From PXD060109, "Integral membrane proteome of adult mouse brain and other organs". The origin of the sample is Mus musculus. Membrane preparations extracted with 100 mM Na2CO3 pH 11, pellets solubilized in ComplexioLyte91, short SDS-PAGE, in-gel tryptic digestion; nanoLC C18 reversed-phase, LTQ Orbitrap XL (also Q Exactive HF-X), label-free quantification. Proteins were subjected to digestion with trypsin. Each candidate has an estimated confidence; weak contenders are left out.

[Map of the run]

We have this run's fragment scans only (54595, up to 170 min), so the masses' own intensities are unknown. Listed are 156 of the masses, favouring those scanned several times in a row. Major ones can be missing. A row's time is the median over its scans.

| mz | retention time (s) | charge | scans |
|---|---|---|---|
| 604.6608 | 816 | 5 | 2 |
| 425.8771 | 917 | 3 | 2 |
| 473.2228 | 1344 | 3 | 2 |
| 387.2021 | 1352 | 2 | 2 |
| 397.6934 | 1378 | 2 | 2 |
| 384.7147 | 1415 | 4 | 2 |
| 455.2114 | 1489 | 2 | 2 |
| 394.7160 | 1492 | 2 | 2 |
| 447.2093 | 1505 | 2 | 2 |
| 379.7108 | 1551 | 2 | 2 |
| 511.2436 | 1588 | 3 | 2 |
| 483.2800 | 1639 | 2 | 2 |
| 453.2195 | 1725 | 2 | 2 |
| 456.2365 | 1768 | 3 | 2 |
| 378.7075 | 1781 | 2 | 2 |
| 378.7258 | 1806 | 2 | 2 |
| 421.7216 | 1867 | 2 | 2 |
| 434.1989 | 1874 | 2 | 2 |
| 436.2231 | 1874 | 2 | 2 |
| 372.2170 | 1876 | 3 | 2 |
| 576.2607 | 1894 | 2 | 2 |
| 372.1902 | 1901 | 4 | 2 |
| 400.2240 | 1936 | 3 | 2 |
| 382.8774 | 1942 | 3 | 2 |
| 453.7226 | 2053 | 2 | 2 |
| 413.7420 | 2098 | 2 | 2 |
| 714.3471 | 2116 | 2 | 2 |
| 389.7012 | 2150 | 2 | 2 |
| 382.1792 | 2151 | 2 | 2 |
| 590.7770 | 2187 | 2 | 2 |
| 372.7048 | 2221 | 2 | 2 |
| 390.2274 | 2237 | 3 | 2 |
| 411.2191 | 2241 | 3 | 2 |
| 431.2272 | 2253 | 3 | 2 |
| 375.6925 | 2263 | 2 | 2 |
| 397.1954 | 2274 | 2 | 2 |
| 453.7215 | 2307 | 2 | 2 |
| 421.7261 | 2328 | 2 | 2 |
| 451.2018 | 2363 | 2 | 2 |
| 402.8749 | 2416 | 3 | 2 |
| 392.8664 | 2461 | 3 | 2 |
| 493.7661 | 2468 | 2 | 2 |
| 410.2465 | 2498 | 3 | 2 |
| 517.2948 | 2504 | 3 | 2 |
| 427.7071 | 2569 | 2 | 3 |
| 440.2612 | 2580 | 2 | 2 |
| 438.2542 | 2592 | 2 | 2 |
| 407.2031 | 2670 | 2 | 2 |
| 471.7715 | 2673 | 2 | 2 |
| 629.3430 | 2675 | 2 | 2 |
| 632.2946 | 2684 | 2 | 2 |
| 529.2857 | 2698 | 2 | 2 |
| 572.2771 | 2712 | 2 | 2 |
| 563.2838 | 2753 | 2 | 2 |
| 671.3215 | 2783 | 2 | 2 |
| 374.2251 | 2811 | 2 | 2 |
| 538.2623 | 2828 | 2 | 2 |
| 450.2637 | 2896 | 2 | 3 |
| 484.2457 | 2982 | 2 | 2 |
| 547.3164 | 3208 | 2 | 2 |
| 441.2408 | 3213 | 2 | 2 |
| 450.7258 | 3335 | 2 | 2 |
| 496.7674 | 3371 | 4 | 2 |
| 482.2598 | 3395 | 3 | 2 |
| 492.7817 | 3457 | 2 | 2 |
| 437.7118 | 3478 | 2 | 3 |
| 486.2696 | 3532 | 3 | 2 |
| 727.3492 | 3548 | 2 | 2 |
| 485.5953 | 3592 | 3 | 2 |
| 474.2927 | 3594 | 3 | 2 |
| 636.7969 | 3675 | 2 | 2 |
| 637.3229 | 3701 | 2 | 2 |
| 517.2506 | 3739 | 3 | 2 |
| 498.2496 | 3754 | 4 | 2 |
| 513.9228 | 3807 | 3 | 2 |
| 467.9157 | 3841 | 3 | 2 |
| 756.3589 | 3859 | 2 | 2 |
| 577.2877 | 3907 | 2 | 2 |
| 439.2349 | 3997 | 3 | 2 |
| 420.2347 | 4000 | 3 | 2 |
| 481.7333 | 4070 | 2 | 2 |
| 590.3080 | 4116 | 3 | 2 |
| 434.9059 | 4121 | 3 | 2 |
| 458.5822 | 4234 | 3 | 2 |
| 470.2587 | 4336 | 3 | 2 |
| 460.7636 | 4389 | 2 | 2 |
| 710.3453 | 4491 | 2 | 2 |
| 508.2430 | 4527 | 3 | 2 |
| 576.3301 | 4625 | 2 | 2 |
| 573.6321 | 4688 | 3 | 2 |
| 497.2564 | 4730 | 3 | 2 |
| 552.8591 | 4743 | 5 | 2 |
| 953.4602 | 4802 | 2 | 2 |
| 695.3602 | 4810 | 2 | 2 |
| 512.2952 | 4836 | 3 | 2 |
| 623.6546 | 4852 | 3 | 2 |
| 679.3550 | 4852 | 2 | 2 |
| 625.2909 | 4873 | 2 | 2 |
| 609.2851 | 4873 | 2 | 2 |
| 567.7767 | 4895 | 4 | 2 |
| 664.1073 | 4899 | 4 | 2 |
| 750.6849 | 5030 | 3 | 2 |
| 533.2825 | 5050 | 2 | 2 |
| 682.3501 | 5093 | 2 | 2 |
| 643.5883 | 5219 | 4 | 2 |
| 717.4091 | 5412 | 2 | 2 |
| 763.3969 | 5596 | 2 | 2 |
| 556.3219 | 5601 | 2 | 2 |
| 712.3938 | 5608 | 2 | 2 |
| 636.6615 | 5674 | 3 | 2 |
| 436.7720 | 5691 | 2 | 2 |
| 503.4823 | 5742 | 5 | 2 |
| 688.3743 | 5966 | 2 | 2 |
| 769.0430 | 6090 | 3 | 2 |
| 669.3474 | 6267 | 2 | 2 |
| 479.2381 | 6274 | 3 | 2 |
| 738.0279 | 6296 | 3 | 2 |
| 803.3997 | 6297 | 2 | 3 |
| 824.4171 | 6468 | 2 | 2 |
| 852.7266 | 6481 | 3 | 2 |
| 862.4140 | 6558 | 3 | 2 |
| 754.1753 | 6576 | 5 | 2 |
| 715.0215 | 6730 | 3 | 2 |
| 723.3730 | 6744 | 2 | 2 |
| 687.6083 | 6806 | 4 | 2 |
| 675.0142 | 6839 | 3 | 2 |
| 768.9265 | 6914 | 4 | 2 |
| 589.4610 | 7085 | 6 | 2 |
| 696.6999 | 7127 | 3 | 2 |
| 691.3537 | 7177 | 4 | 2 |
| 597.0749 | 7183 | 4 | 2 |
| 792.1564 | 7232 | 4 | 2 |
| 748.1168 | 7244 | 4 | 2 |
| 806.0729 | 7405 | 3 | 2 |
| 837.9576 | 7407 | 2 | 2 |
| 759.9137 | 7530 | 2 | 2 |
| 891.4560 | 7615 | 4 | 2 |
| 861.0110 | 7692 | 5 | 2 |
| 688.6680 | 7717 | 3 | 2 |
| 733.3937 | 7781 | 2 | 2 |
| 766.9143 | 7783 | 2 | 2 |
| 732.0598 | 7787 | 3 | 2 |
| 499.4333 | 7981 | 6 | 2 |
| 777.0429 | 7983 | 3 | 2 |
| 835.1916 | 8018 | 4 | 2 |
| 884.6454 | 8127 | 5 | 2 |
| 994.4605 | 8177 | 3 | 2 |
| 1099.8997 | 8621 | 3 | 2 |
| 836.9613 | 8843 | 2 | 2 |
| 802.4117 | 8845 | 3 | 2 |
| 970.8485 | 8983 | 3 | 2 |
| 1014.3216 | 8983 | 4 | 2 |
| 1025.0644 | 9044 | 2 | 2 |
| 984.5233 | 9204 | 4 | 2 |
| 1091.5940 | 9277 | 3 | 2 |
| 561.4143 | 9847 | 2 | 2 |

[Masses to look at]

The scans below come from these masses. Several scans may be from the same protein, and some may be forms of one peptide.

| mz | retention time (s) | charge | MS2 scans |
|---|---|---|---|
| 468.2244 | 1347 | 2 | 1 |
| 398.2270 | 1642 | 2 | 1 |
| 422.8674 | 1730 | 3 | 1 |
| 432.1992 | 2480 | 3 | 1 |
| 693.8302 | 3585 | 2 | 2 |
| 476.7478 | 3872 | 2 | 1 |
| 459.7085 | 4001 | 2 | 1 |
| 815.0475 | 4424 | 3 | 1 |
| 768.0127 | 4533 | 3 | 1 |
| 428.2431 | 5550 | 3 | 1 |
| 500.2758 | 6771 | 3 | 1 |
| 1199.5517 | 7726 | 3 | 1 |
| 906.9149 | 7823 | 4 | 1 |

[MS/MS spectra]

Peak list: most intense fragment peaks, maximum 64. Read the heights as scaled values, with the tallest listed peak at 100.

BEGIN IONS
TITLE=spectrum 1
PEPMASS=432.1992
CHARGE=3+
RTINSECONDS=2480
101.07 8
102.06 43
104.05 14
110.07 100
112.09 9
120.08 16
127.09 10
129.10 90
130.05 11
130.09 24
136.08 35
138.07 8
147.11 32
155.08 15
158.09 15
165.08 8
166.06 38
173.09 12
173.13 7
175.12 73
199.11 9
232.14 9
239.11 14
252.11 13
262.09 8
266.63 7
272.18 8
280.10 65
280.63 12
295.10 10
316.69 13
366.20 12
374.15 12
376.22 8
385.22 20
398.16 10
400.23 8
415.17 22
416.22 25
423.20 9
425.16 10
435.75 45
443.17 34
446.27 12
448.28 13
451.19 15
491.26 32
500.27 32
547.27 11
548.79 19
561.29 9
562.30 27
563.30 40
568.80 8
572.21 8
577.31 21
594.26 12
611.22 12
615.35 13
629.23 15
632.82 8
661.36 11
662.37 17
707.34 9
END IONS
Plausible peptides: {"[+27.9949]-HEVGHIDNSMK": "70%", "something unlisted": "30%"}
Marked peaks: 102.06 Imm-E | 104.05 Imm-M | 110.07 Imm-H | 129.10 y1-H2O | 130.09 y1-NH3 | 138.07 a1 | 147.11 y1 | 166.06 b1 | 295.10 b2 | 423.20 a4 | 451.19 b4 | 594.26 y5 | 707.34 y6

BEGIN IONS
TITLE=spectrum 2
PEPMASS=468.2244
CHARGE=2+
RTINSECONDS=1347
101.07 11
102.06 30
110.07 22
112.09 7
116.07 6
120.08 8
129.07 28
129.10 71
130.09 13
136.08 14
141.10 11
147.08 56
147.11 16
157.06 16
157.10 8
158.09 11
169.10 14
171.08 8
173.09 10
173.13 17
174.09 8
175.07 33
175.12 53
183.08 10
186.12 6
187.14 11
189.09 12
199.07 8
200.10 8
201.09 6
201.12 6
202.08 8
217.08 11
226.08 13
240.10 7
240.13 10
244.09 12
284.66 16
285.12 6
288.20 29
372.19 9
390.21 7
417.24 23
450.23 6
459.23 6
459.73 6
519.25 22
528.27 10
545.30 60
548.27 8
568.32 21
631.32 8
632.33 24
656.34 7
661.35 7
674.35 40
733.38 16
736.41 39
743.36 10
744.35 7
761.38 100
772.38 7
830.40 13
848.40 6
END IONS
Plausible peptides: {"SSSEQELR": "99%"}
Marked peaks: 101.07 Imm-Q | 102.06 Imm-E | 112.09 Imm-R-NH3 | 147.08 a2 | 157.06 b2-H2O | 158.09 y1-NH3 | 175.07 b2 | 175.12 y1 | 189.09 internal-SE-CO | 199.07 internal-SE-H2O | 217.08 internal-SE | 244.09 b3-H2O | 288.20 y2 | 372.19 y6-H2O(2+) | 417.24 y3 | 528.27 y4-NH3 | 545.30 y4 | 656.34 y5-H2O | 674.35 y5 | 743.36 y6-H2O | 744.35 y6-NH3 | 761.38 y6 | 830.40 y7-H2O | 848.40 y7

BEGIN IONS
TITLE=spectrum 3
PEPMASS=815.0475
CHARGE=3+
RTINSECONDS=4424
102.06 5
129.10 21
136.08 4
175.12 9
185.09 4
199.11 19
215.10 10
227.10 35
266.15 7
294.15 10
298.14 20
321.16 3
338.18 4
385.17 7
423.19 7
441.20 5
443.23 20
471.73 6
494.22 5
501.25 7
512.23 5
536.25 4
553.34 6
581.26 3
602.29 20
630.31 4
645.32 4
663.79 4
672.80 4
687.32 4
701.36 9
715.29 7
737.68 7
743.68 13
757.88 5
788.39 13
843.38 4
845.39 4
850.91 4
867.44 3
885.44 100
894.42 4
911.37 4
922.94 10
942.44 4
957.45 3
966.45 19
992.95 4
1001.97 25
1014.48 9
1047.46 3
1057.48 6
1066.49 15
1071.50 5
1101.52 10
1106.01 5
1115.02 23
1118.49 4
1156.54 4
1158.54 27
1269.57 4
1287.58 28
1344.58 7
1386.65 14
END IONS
Plausible peptides: {"[+42.0106]-ATPEASGSGEKVEGSEPSVTYYR": "99%"}
Marked peaks: 102.06 Imm-E | 136.08 Imm-Y | 175.12 y1 | 185.09 internal-PS | 199.11 internal-TP | 215.10 b2 | 227.10 internal-PE | 294.15 b3-H2O | 298.14 internal-PEA | 321.16 y2-NH3 | 338.18 y2 | 385.17 internal-PEAS | 423.19 b4-H2O | 441.20 b4 | 443.23 y7(2+) | 494.22 b5-H2O | 501.25 y3 | 512.23 b5 | 581.26 b6-H2O | 602.29 y4 | 701.36 y5 | 743.68 y21(3+) | 757.88 y13(2+) | 788.39 y6 | 850.91 y15(2+) | 867.44 y7-H2O | 885.44 y7 | 894.42 y16(2+) | 911.37 b10-H2O | 922.94 y17(2+) | 957.45 y18-H2O(2+) | 966.45 y18(2+) | 1001.97 y19(2+) | 1014.48 y8 | 1057.48 b11 | 1066.49 y20(2+) | 1101.52 y9 | 1106.01 y21-H2O(2+) | 1115.02 y21(2+) | 1156.54 b12 | 1158.54 y10 | 1269.57 y11-H2O | 1287.58 y11 | 1386.65 y12

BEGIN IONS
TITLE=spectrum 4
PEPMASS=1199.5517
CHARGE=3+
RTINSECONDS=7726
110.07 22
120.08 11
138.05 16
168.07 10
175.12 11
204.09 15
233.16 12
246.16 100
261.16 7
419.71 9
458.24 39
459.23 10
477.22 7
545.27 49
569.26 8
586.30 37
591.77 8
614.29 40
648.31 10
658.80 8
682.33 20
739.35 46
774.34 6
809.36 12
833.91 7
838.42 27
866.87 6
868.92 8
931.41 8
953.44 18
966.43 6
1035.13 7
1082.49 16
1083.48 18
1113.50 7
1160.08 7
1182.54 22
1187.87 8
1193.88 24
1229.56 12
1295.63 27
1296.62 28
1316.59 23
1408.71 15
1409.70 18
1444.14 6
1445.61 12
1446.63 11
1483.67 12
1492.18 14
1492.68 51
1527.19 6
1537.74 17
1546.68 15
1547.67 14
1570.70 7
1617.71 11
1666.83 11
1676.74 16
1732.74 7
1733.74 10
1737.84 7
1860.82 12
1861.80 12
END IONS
Plausible peptides: {"FLSEHPGGEEVLLEQAGADATESFEDVGHSPDAR": "99%"}
Marked peaks: 110.07 Imm-H | 120.08 Imm-F | 175.12 y1 | 233.16 a2 | 246.16 y2 | 261.16 b2 | 419.71 y8(2+) | 458.24 y4 | 459.23 b4-H2O | 477.22 y9(2+) | 545.27 y5 | 586.30 a5 | 591.77 b11(2+) | 614.29 b5 | 648.31 b12(2+) | 658.80 y12(2+) | 682.33 y6 | 739.35 y7 | 809.36 y15(2+) | 838.42 y8 | 866.87 y16(2+) | 868.92 b16(2+) | 953.44 y9 | 966.43 y19(2+) | 1082.49 y10 | 1083.48 b10 | 1182.54 b11 | 1193.88 precursor-NH3(3+) | 1229.56 y11 | 1295.63 b12 | 1296.62 b12 iso1 | 1316.59 y12 | 1408.71 b13 | 1445.61 y13 | 1483.67 y29-NH3(2+) | 1492.18 y29(2+) | 1537.74 b14 | 1546.68 y14 | 1617.71 y15 | 1732.74 y16 | 1733.74 y16 iso1 | 1860.82 y18

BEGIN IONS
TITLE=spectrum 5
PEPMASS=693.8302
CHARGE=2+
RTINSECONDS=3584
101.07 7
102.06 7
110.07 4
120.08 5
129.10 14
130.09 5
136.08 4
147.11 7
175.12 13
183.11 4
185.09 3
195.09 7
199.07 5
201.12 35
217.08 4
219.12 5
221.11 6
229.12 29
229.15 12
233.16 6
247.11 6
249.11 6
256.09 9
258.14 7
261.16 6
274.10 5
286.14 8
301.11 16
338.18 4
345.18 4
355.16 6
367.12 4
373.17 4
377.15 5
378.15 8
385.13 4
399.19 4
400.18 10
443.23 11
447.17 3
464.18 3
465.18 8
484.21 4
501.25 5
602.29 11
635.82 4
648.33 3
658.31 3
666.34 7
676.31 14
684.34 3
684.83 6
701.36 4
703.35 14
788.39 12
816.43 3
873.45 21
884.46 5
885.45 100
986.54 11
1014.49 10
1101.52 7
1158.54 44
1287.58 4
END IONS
Against scan 3, the neutral mass is about 1056.47 Da lighter. Shared peaks include scan 3's y5, y6, y7, y7(2+), y8, y9, y10 and y11.
Plausible peptides: {"VEGSEPSVTYYR": "99%"}
Marked peaks: 102.06 Imm-E | 136.08 Imm-Y | 175.12 y1 | 185.09 internal-PS | 199.07 internal-SE-H2O | 201.12 a2 | 217.08 internal-SE | 229.12 b2 | 256.09 internal-EGS-H2O | 258.14 a3 | 274.10 internal-EGS | 286.14 b3 | 338.18 y2 | 355.16 b4-H2O | 373.17 b4 | 443.23 y7(2+) | 484.21 b5-H2O | 501.25 y3 | 602.29 y4 | 684.34 y5-NH3 | 701.36 y5 | 788.39 y6 | 885.45 y7 | 1014.49 y8 | 1101.52 y9 | 1158.54 y10 | 1287.58 y11

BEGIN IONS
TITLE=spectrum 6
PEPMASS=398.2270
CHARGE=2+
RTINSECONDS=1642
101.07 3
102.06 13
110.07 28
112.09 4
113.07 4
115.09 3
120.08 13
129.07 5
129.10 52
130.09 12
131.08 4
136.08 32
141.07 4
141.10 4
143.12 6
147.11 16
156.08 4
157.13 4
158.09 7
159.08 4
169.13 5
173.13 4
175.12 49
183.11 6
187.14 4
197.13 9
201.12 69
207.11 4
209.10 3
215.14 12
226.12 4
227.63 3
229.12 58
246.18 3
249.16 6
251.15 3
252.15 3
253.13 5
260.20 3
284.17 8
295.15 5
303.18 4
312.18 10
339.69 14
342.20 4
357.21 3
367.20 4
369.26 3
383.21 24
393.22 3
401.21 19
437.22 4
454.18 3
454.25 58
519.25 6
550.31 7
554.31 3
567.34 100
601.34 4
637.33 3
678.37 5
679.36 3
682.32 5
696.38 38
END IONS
Plausible peptides: {"VELAAHR": "99%"}
Marked peaks: 102.06 Imm-E | 110.07 Imm-H | 112.09 Imm-R-NH3 | 158.09 y1-NH3 | 175.12 y1 | 201.12 a2 | 209.10 internal-AH | 227.63 y4(2+) | 229.12 b2 | 284.17 y5(2+) | 295.15 y2-NH3 | 312.18 y2 | 339.69 y6-H2O(2+) | 342.20 b3 | 383.21 y3 | 393.22 internal-LAAH | 437.22 y4-NH3 | 454.25 y4 | 550.31 y5-NH3 | 567.34 y5 | 678.37 y6-H2O | 696.38 y6

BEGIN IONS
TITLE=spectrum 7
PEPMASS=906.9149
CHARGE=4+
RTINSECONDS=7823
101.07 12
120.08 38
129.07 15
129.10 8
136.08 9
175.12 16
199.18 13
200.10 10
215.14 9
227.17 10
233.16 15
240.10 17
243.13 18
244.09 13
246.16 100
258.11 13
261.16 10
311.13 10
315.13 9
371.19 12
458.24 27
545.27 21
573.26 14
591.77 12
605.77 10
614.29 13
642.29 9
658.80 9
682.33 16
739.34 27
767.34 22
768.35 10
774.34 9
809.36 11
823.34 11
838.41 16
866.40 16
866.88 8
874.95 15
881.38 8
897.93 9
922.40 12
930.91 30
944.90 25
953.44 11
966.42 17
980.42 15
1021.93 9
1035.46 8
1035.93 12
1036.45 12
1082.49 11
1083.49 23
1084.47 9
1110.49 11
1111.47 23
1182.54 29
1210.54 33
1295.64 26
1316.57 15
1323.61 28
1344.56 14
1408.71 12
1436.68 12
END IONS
Relative to scan 4, this peptide measures about 28.00 Da heavier. The peaks in common include scan 4's y8, y9, y10, y12, y12(2+), y15(2+), y16(2+) and y19(2+). Shifted by that mass, divided by the ion's charge: that scan's b5 to 642.29, b10 to 1111.47, b11 to 1210.54, b11(2+) to 605.77, b12 to 1323.61.
Plausible peptides: {"FLS[+27.9949]EHPGGEEVLLEQAGADATESFEDVGHSPDAR": "70%", "[+27.9949]-FLSEHPGGEEVLLEQAGADATESFEDVGHSPDAR": "10%", "something unlisted": "20%"}
The fragments leave the site open.
Marked peaks for the leading candidate: 101.07 Imm-Q | 120.08 Imm-F | 129.07 internal-AG | 175.12 y1 | 199.18 internal-LL-CO | 200.10 internal-QA | 215.14 internal-LE-CO | 227.17 internal-LL | 233.16 a2 | 240.10 internal-EQ-H2O | 243.13 internal-LE | 244.09 internal-GGE | 246.16 y2 | 258.11 internal-EQ | 261.16 b2 | 315.13 internal-AGAD | 371.19 internal-LEQ | 458.24 y4 | 545.27 y5 | 605.77 b11(2+) | 642.29 b5 | 658.80 y12(2+) | 682.33 y6 | 739.34 b6 | 809.36 y15(2+) | 838.41 y8 | 866.88 y16(2+) | 922.40 y18-NH3(2+) | 930.91 y18(2+) | 953.44 y9 | 966.42 y19(2+) | 1021.93 y20-NH3(2+) | 1082.49 y10 | 1111.47 b10 | 1182.54 a11 | 1210.54 b11 | 1295.64 a12 | 1316.57 y12 | 1323.61 b12

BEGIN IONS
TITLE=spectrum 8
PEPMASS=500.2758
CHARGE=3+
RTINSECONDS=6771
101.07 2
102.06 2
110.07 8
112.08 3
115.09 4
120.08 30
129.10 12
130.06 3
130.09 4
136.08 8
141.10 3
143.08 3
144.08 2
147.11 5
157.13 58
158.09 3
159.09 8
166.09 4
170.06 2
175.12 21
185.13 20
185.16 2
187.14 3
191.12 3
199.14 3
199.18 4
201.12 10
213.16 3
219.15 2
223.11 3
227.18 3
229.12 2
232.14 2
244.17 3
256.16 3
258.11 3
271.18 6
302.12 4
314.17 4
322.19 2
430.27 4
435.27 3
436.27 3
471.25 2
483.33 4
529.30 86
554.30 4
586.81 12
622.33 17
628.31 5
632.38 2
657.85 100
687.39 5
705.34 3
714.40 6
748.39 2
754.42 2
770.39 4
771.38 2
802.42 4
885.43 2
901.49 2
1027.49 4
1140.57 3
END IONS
Plausible peptides: {"ALAADVRDWAAAIR": "99%"}
Marked peaks: 115.09 internal-AA-CO | 143.08 internal-AA | 157.13 a2 | 158.09 y1-NH3 | 159.09 Imm-W | 175.12 y1 | 185.13 b2 | 256.16 b3 | 258.11 internal-AAD | 271.18 y2-NH3 | 430.27 y4 | 471.25 y8-NH3(2+) | 529.30 y9(2+) | 586.81 y10(2+) | 622.33 y11(2+) | 657.85 y12(2+) | 687.39 y6 | 714.40 y13(2+) | 802.42 y7 | 1140.57 b11

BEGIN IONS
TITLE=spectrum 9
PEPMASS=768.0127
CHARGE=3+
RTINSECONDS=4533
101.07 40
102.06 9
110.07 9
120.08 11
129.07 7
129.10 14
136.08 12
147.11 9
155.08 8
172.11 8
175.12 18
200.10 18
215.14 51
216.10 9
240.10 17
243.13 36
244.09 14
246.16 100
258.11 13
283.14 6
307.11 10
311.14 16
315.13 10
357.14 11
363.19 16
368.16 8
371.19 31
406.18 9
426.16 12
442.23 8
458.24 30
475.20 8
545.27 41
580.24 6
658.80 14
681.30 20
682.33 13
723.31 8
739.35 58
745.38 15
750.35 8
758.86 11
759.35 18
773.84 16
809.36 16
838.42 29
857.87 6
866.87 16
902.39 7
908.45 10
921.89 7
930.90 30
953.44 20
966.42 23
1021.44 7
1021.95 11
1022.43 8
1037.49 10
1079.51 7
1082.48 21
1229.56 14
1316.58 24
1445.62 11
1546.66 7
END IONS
Compared with scan 4, this peptide measures about 1294.62 Da lighter. The peaks in common include that scan's y11, y12, y12(2+), y13, y14, y15(2+), y16(2+) and y19(2+). Shifted by that mass: scan 4's b14 to 243.13 (b2 here).
Plausible peptides: {"LEQAGADATESFEDVGHSPDAR": "99%"}
Marked peaks: 101.07 Imm-Q | 102.06 Imm-E | 110.07 Imm-H | 120.08 Imm-F | 129.07 internal-AG | 172.11 internal-QA-CO | 175.12 y1 | 200.10 internal-QA | 215.14 a2 | 240.10 internal-EQ-H2O | 243.13 b2 | 244.09 internal-GAD | 246.16 y2 | 258.11 internal-EQ | 315.13 internal-AGAD | 371.19 b3 | 442.23 b4 | 458.24 y4 | 545.27 y5 | 658.80 y12(2+) | 682.33 y6 | 723.31 y13(2+) | 739.35 y7 | 773.84 y14(2+) | 809.36 y15(2+) | 838.42 y8 | 857.87 y16-H2O(2+) | 866.87 y16(2+) | 902.39 y17(2+) | 921.89 y18-H2O(2+) | 930.90 y18(2+) | 953.44 y9 | 966.42 y19(2+) | 1021.44 y20-H2O(2+) | 1021.95 y20-NH3(2+) | 1082.48 y10 | 1229.56 y11 | 1316.58 y12 | 1445.62 y13 | 1546.66 y14

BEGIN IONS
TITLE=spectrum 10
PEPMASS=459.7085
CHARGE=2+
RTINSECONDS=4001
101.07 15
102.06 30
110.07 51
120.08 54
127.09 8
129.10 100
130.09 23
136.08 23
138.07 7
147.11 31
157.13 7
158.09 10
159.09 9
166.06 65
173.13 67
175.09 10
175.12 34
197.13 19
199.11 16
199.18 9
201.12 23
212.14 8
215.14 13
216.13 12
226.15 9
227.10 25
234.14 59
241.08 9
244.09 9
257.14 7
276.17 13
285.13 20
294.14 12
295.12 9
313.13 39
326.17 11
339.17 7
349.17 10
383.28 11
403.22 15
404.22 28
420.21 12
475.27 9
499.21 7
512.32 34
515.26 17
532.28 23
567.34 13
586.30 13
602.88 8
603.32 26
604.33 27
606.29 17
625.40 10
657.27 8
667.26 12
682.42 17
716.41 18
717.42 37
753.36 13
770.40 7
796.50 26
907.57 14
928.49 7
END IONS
Plausible peptides: {"[+27.9949]-HFWADSK": "90%"}
Marked peaks: 110.07 Imm-H | 120.08 Imm-F | 129.10 y1-H2O | 130.09 y1-NH3 | 138.07 a1 | 147.11 y1 | 159.09 Imm-W | 166.06 b1 | 216.13 y2-H2O | 234.14 y2 | 285.13 a2 | 295.12 b2-H2O | 313.13 b2 | 349.17 y3 | 420.21 y4 | 499.21 b3 | 606.29 y5 | 667.26 b5-H2O | 753.36 y6

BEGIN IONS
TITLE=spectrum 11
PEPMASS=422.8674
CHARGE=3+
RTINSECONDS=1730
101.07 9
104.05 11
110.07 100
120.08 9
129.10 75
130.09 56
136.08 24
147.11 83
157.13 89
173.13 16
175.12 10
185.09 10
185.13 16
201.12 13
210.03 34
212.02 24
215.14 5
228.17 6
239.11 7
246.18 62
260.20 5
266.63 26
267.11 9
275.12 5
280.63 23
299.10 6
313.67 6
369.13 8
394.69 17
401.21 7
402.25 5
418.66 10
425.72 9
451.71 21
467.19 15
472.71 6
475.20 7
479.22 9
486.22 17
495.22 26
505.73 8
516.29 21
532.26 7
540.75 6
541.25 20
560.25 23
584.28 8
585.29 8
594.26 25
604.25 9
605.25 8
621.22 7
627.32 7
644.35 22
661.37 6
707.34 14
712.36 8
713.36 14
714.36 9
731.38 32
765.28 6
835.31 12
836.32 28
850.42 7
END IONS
Plausible peptides: {"HEVGHIDNSMK": "99%"}
Marked peaks: 104.05 Imm-M | 110.07 Imm-H | 129.10 y1-H2O | 130.09 y1-NH3 | 147.11 y1 | 239.11 a2 | 267.11 b2 | 280.63 b5(2+) | 394.69 b7(2+) | 451.71 b8(2+) | 479.22 y4 | 486.22 b9-H2O(2+) | 495.22 b9(2+) | 532.26 a5 | 560.25 b5 | 594.26 y5 | 707.34 y6

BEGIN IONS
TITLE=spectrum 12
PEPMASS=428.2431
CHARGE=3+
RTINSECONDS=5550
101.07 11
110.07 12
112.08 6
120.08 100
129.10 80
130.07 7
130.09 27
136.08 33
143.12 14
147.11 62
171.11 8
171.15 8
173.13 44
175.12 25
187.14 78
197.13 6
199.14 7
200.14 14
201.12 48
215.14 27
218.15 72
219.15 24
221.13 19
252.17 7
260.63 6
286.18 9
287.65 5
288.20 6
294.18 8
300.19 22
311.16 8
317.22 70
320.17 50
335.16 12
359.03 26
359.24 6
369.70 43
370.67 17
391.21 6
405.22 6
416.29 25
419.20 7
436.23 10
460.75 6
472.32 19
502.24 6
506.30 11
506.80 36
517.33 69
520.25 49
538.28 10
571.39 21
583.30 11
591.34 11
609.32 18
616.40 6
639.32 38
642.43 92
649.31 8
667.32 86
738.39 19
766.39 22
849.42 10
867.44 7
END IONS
Plausible peptides: {"TFRDFVTVVAK": "99%"}
Marked peaks: 120.08 Imm-F | 129.10 y1-H2O | 130.09 y1-NH3 | 143.12 internal-VA-CO | 147.11 y1 | 171.11 internal-VA | 171.15 internal-VV-CO | 199.14 internal-VV | 200.14 y2-H2O | 201.12 y2-NH3 | 218.15 y2 | 221.13 a2 | 260.63 b4(2+) | 300.19 y3-NH3 | 317.22 y3 | 405.22 b3 | 416.29 y4 | 419.20 internal-FRD | 502.24 b4-H2O | 517.33 y5 | 520.25 b4 | 591.34 y10(2+) | 616.40 y6 | 639.32 a5 | 649.31 b5-H2O | 667.32 b5 | 738.39 a6 | 766.39 b6 | 849.42 b7-H2O | 867.44 b7
Further peaks fit a co-eluting peptide: TLAVLALR, charge 2, m/z 428.78; its peaks: 175.12 y1 | 215.14 b2 | 286.18 b3 | 288.20 y2 | 359.24 y3 | 472.32 y4 | 571.39 y5 | 642.43 y6

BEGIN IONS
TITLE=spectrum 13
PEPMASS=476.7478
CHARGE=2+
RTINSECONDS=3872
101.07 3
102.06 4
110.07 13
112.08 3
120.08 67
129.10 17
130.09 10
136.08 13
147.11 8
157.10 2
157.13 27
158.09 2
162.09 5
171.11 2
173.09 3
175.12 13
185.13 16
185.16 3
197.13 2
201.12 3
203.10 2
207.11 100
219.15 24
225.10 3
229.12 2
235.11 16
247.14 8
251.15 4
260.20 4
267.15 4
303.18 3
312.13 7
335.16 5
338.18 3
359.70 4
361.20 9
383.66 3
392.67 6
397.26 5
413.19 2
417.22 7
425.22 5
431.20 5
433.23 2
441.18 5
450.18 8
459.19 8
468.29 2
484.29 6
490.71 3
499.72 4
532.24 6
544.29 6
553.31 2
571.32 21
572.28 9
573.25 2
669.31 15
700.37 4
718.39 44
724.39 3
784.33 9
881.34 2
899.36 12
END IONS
Plausible peptides: {"SFFSSHLK": "99%"}
Marked peaks: 110.07 Imm-H | 120.08 Imm-F | 129.10 y1-H2O | 130.09 y1-NH3 | 147.11 y1 | 207.11 a2 | 225.10 internal-SH | 235.11 b2 | 251.15 internal-HL | 260.20 y2 | 312.13 internal-SSH | 338.18 internal-SHL | 359.70 y6(2+) | 397.26 y3 | 425.22 internal-SSHL | 433.23 y7(2+) | 484.29 y4 | 553.31 y5-H2O | 571.32 y5 | 700.37 y6-H2O | 718.39 y6

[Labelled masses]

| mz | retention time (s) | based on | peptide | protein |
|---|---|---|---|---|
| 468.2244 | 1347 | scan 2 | SSSEQELR | Sh3glb1 |
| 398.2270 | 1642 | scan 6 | VELAAHR | Qsox2 |
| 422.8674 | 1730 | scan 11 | HEVGHIDNSMK | Ergic1 |
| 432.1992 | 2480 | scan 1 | [+27.9949]-HEVGHIDNSMK (uncertain) | Ergic1, if the peptide is right |
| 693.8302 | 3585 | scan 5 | VEGSEPSVTYYR | Cyb5b |
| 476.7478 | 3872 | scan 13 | SFFSSHLK | Qsox2 |
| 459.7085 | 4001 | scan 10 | [+27.9949]-HFWADSK | Cyb5b |
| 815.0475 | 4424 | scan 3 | [+42.0106]-ATPEASGSGEKVEGSEPSVTYYR | Cyb5b |
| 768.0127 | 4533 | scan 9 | LEQAGADATESFEDVGHSPDAR | Cyb5b |
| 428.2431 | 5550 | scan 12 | TFRDFVTVVAK | Qsox2 |
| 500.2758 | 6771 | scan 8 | ALAADVRDWAAAIR | Qsox2 |
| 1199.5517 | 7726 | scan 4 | FLSEHPGGEEVLLEQAGADATESFEDVGHSPDAR | Cyb5b |
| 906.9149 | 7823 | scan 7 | FLS[+27.9949]EHPGGEEVLLEQAGADATESFEDVGHSPDAR (site uncertain) | Cyb5b |

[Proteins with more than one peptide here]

- Scans 3, 4, 5, 7, 9 and 10: 5 peptides of Cytochrome b5 type B (Cyb5b, Q9CQX2). These scans cover residues 2-24, 51-84 and 138-144 of its 146 residues.
- Scans 6, 8, 12 and 13: 4 peptides of Sulfhydryl oxidase 2 (Qsox2, Q3TMX7). These scans cover residues 97-110, 274-281, 331-337 and 346-356 of its 692 residues.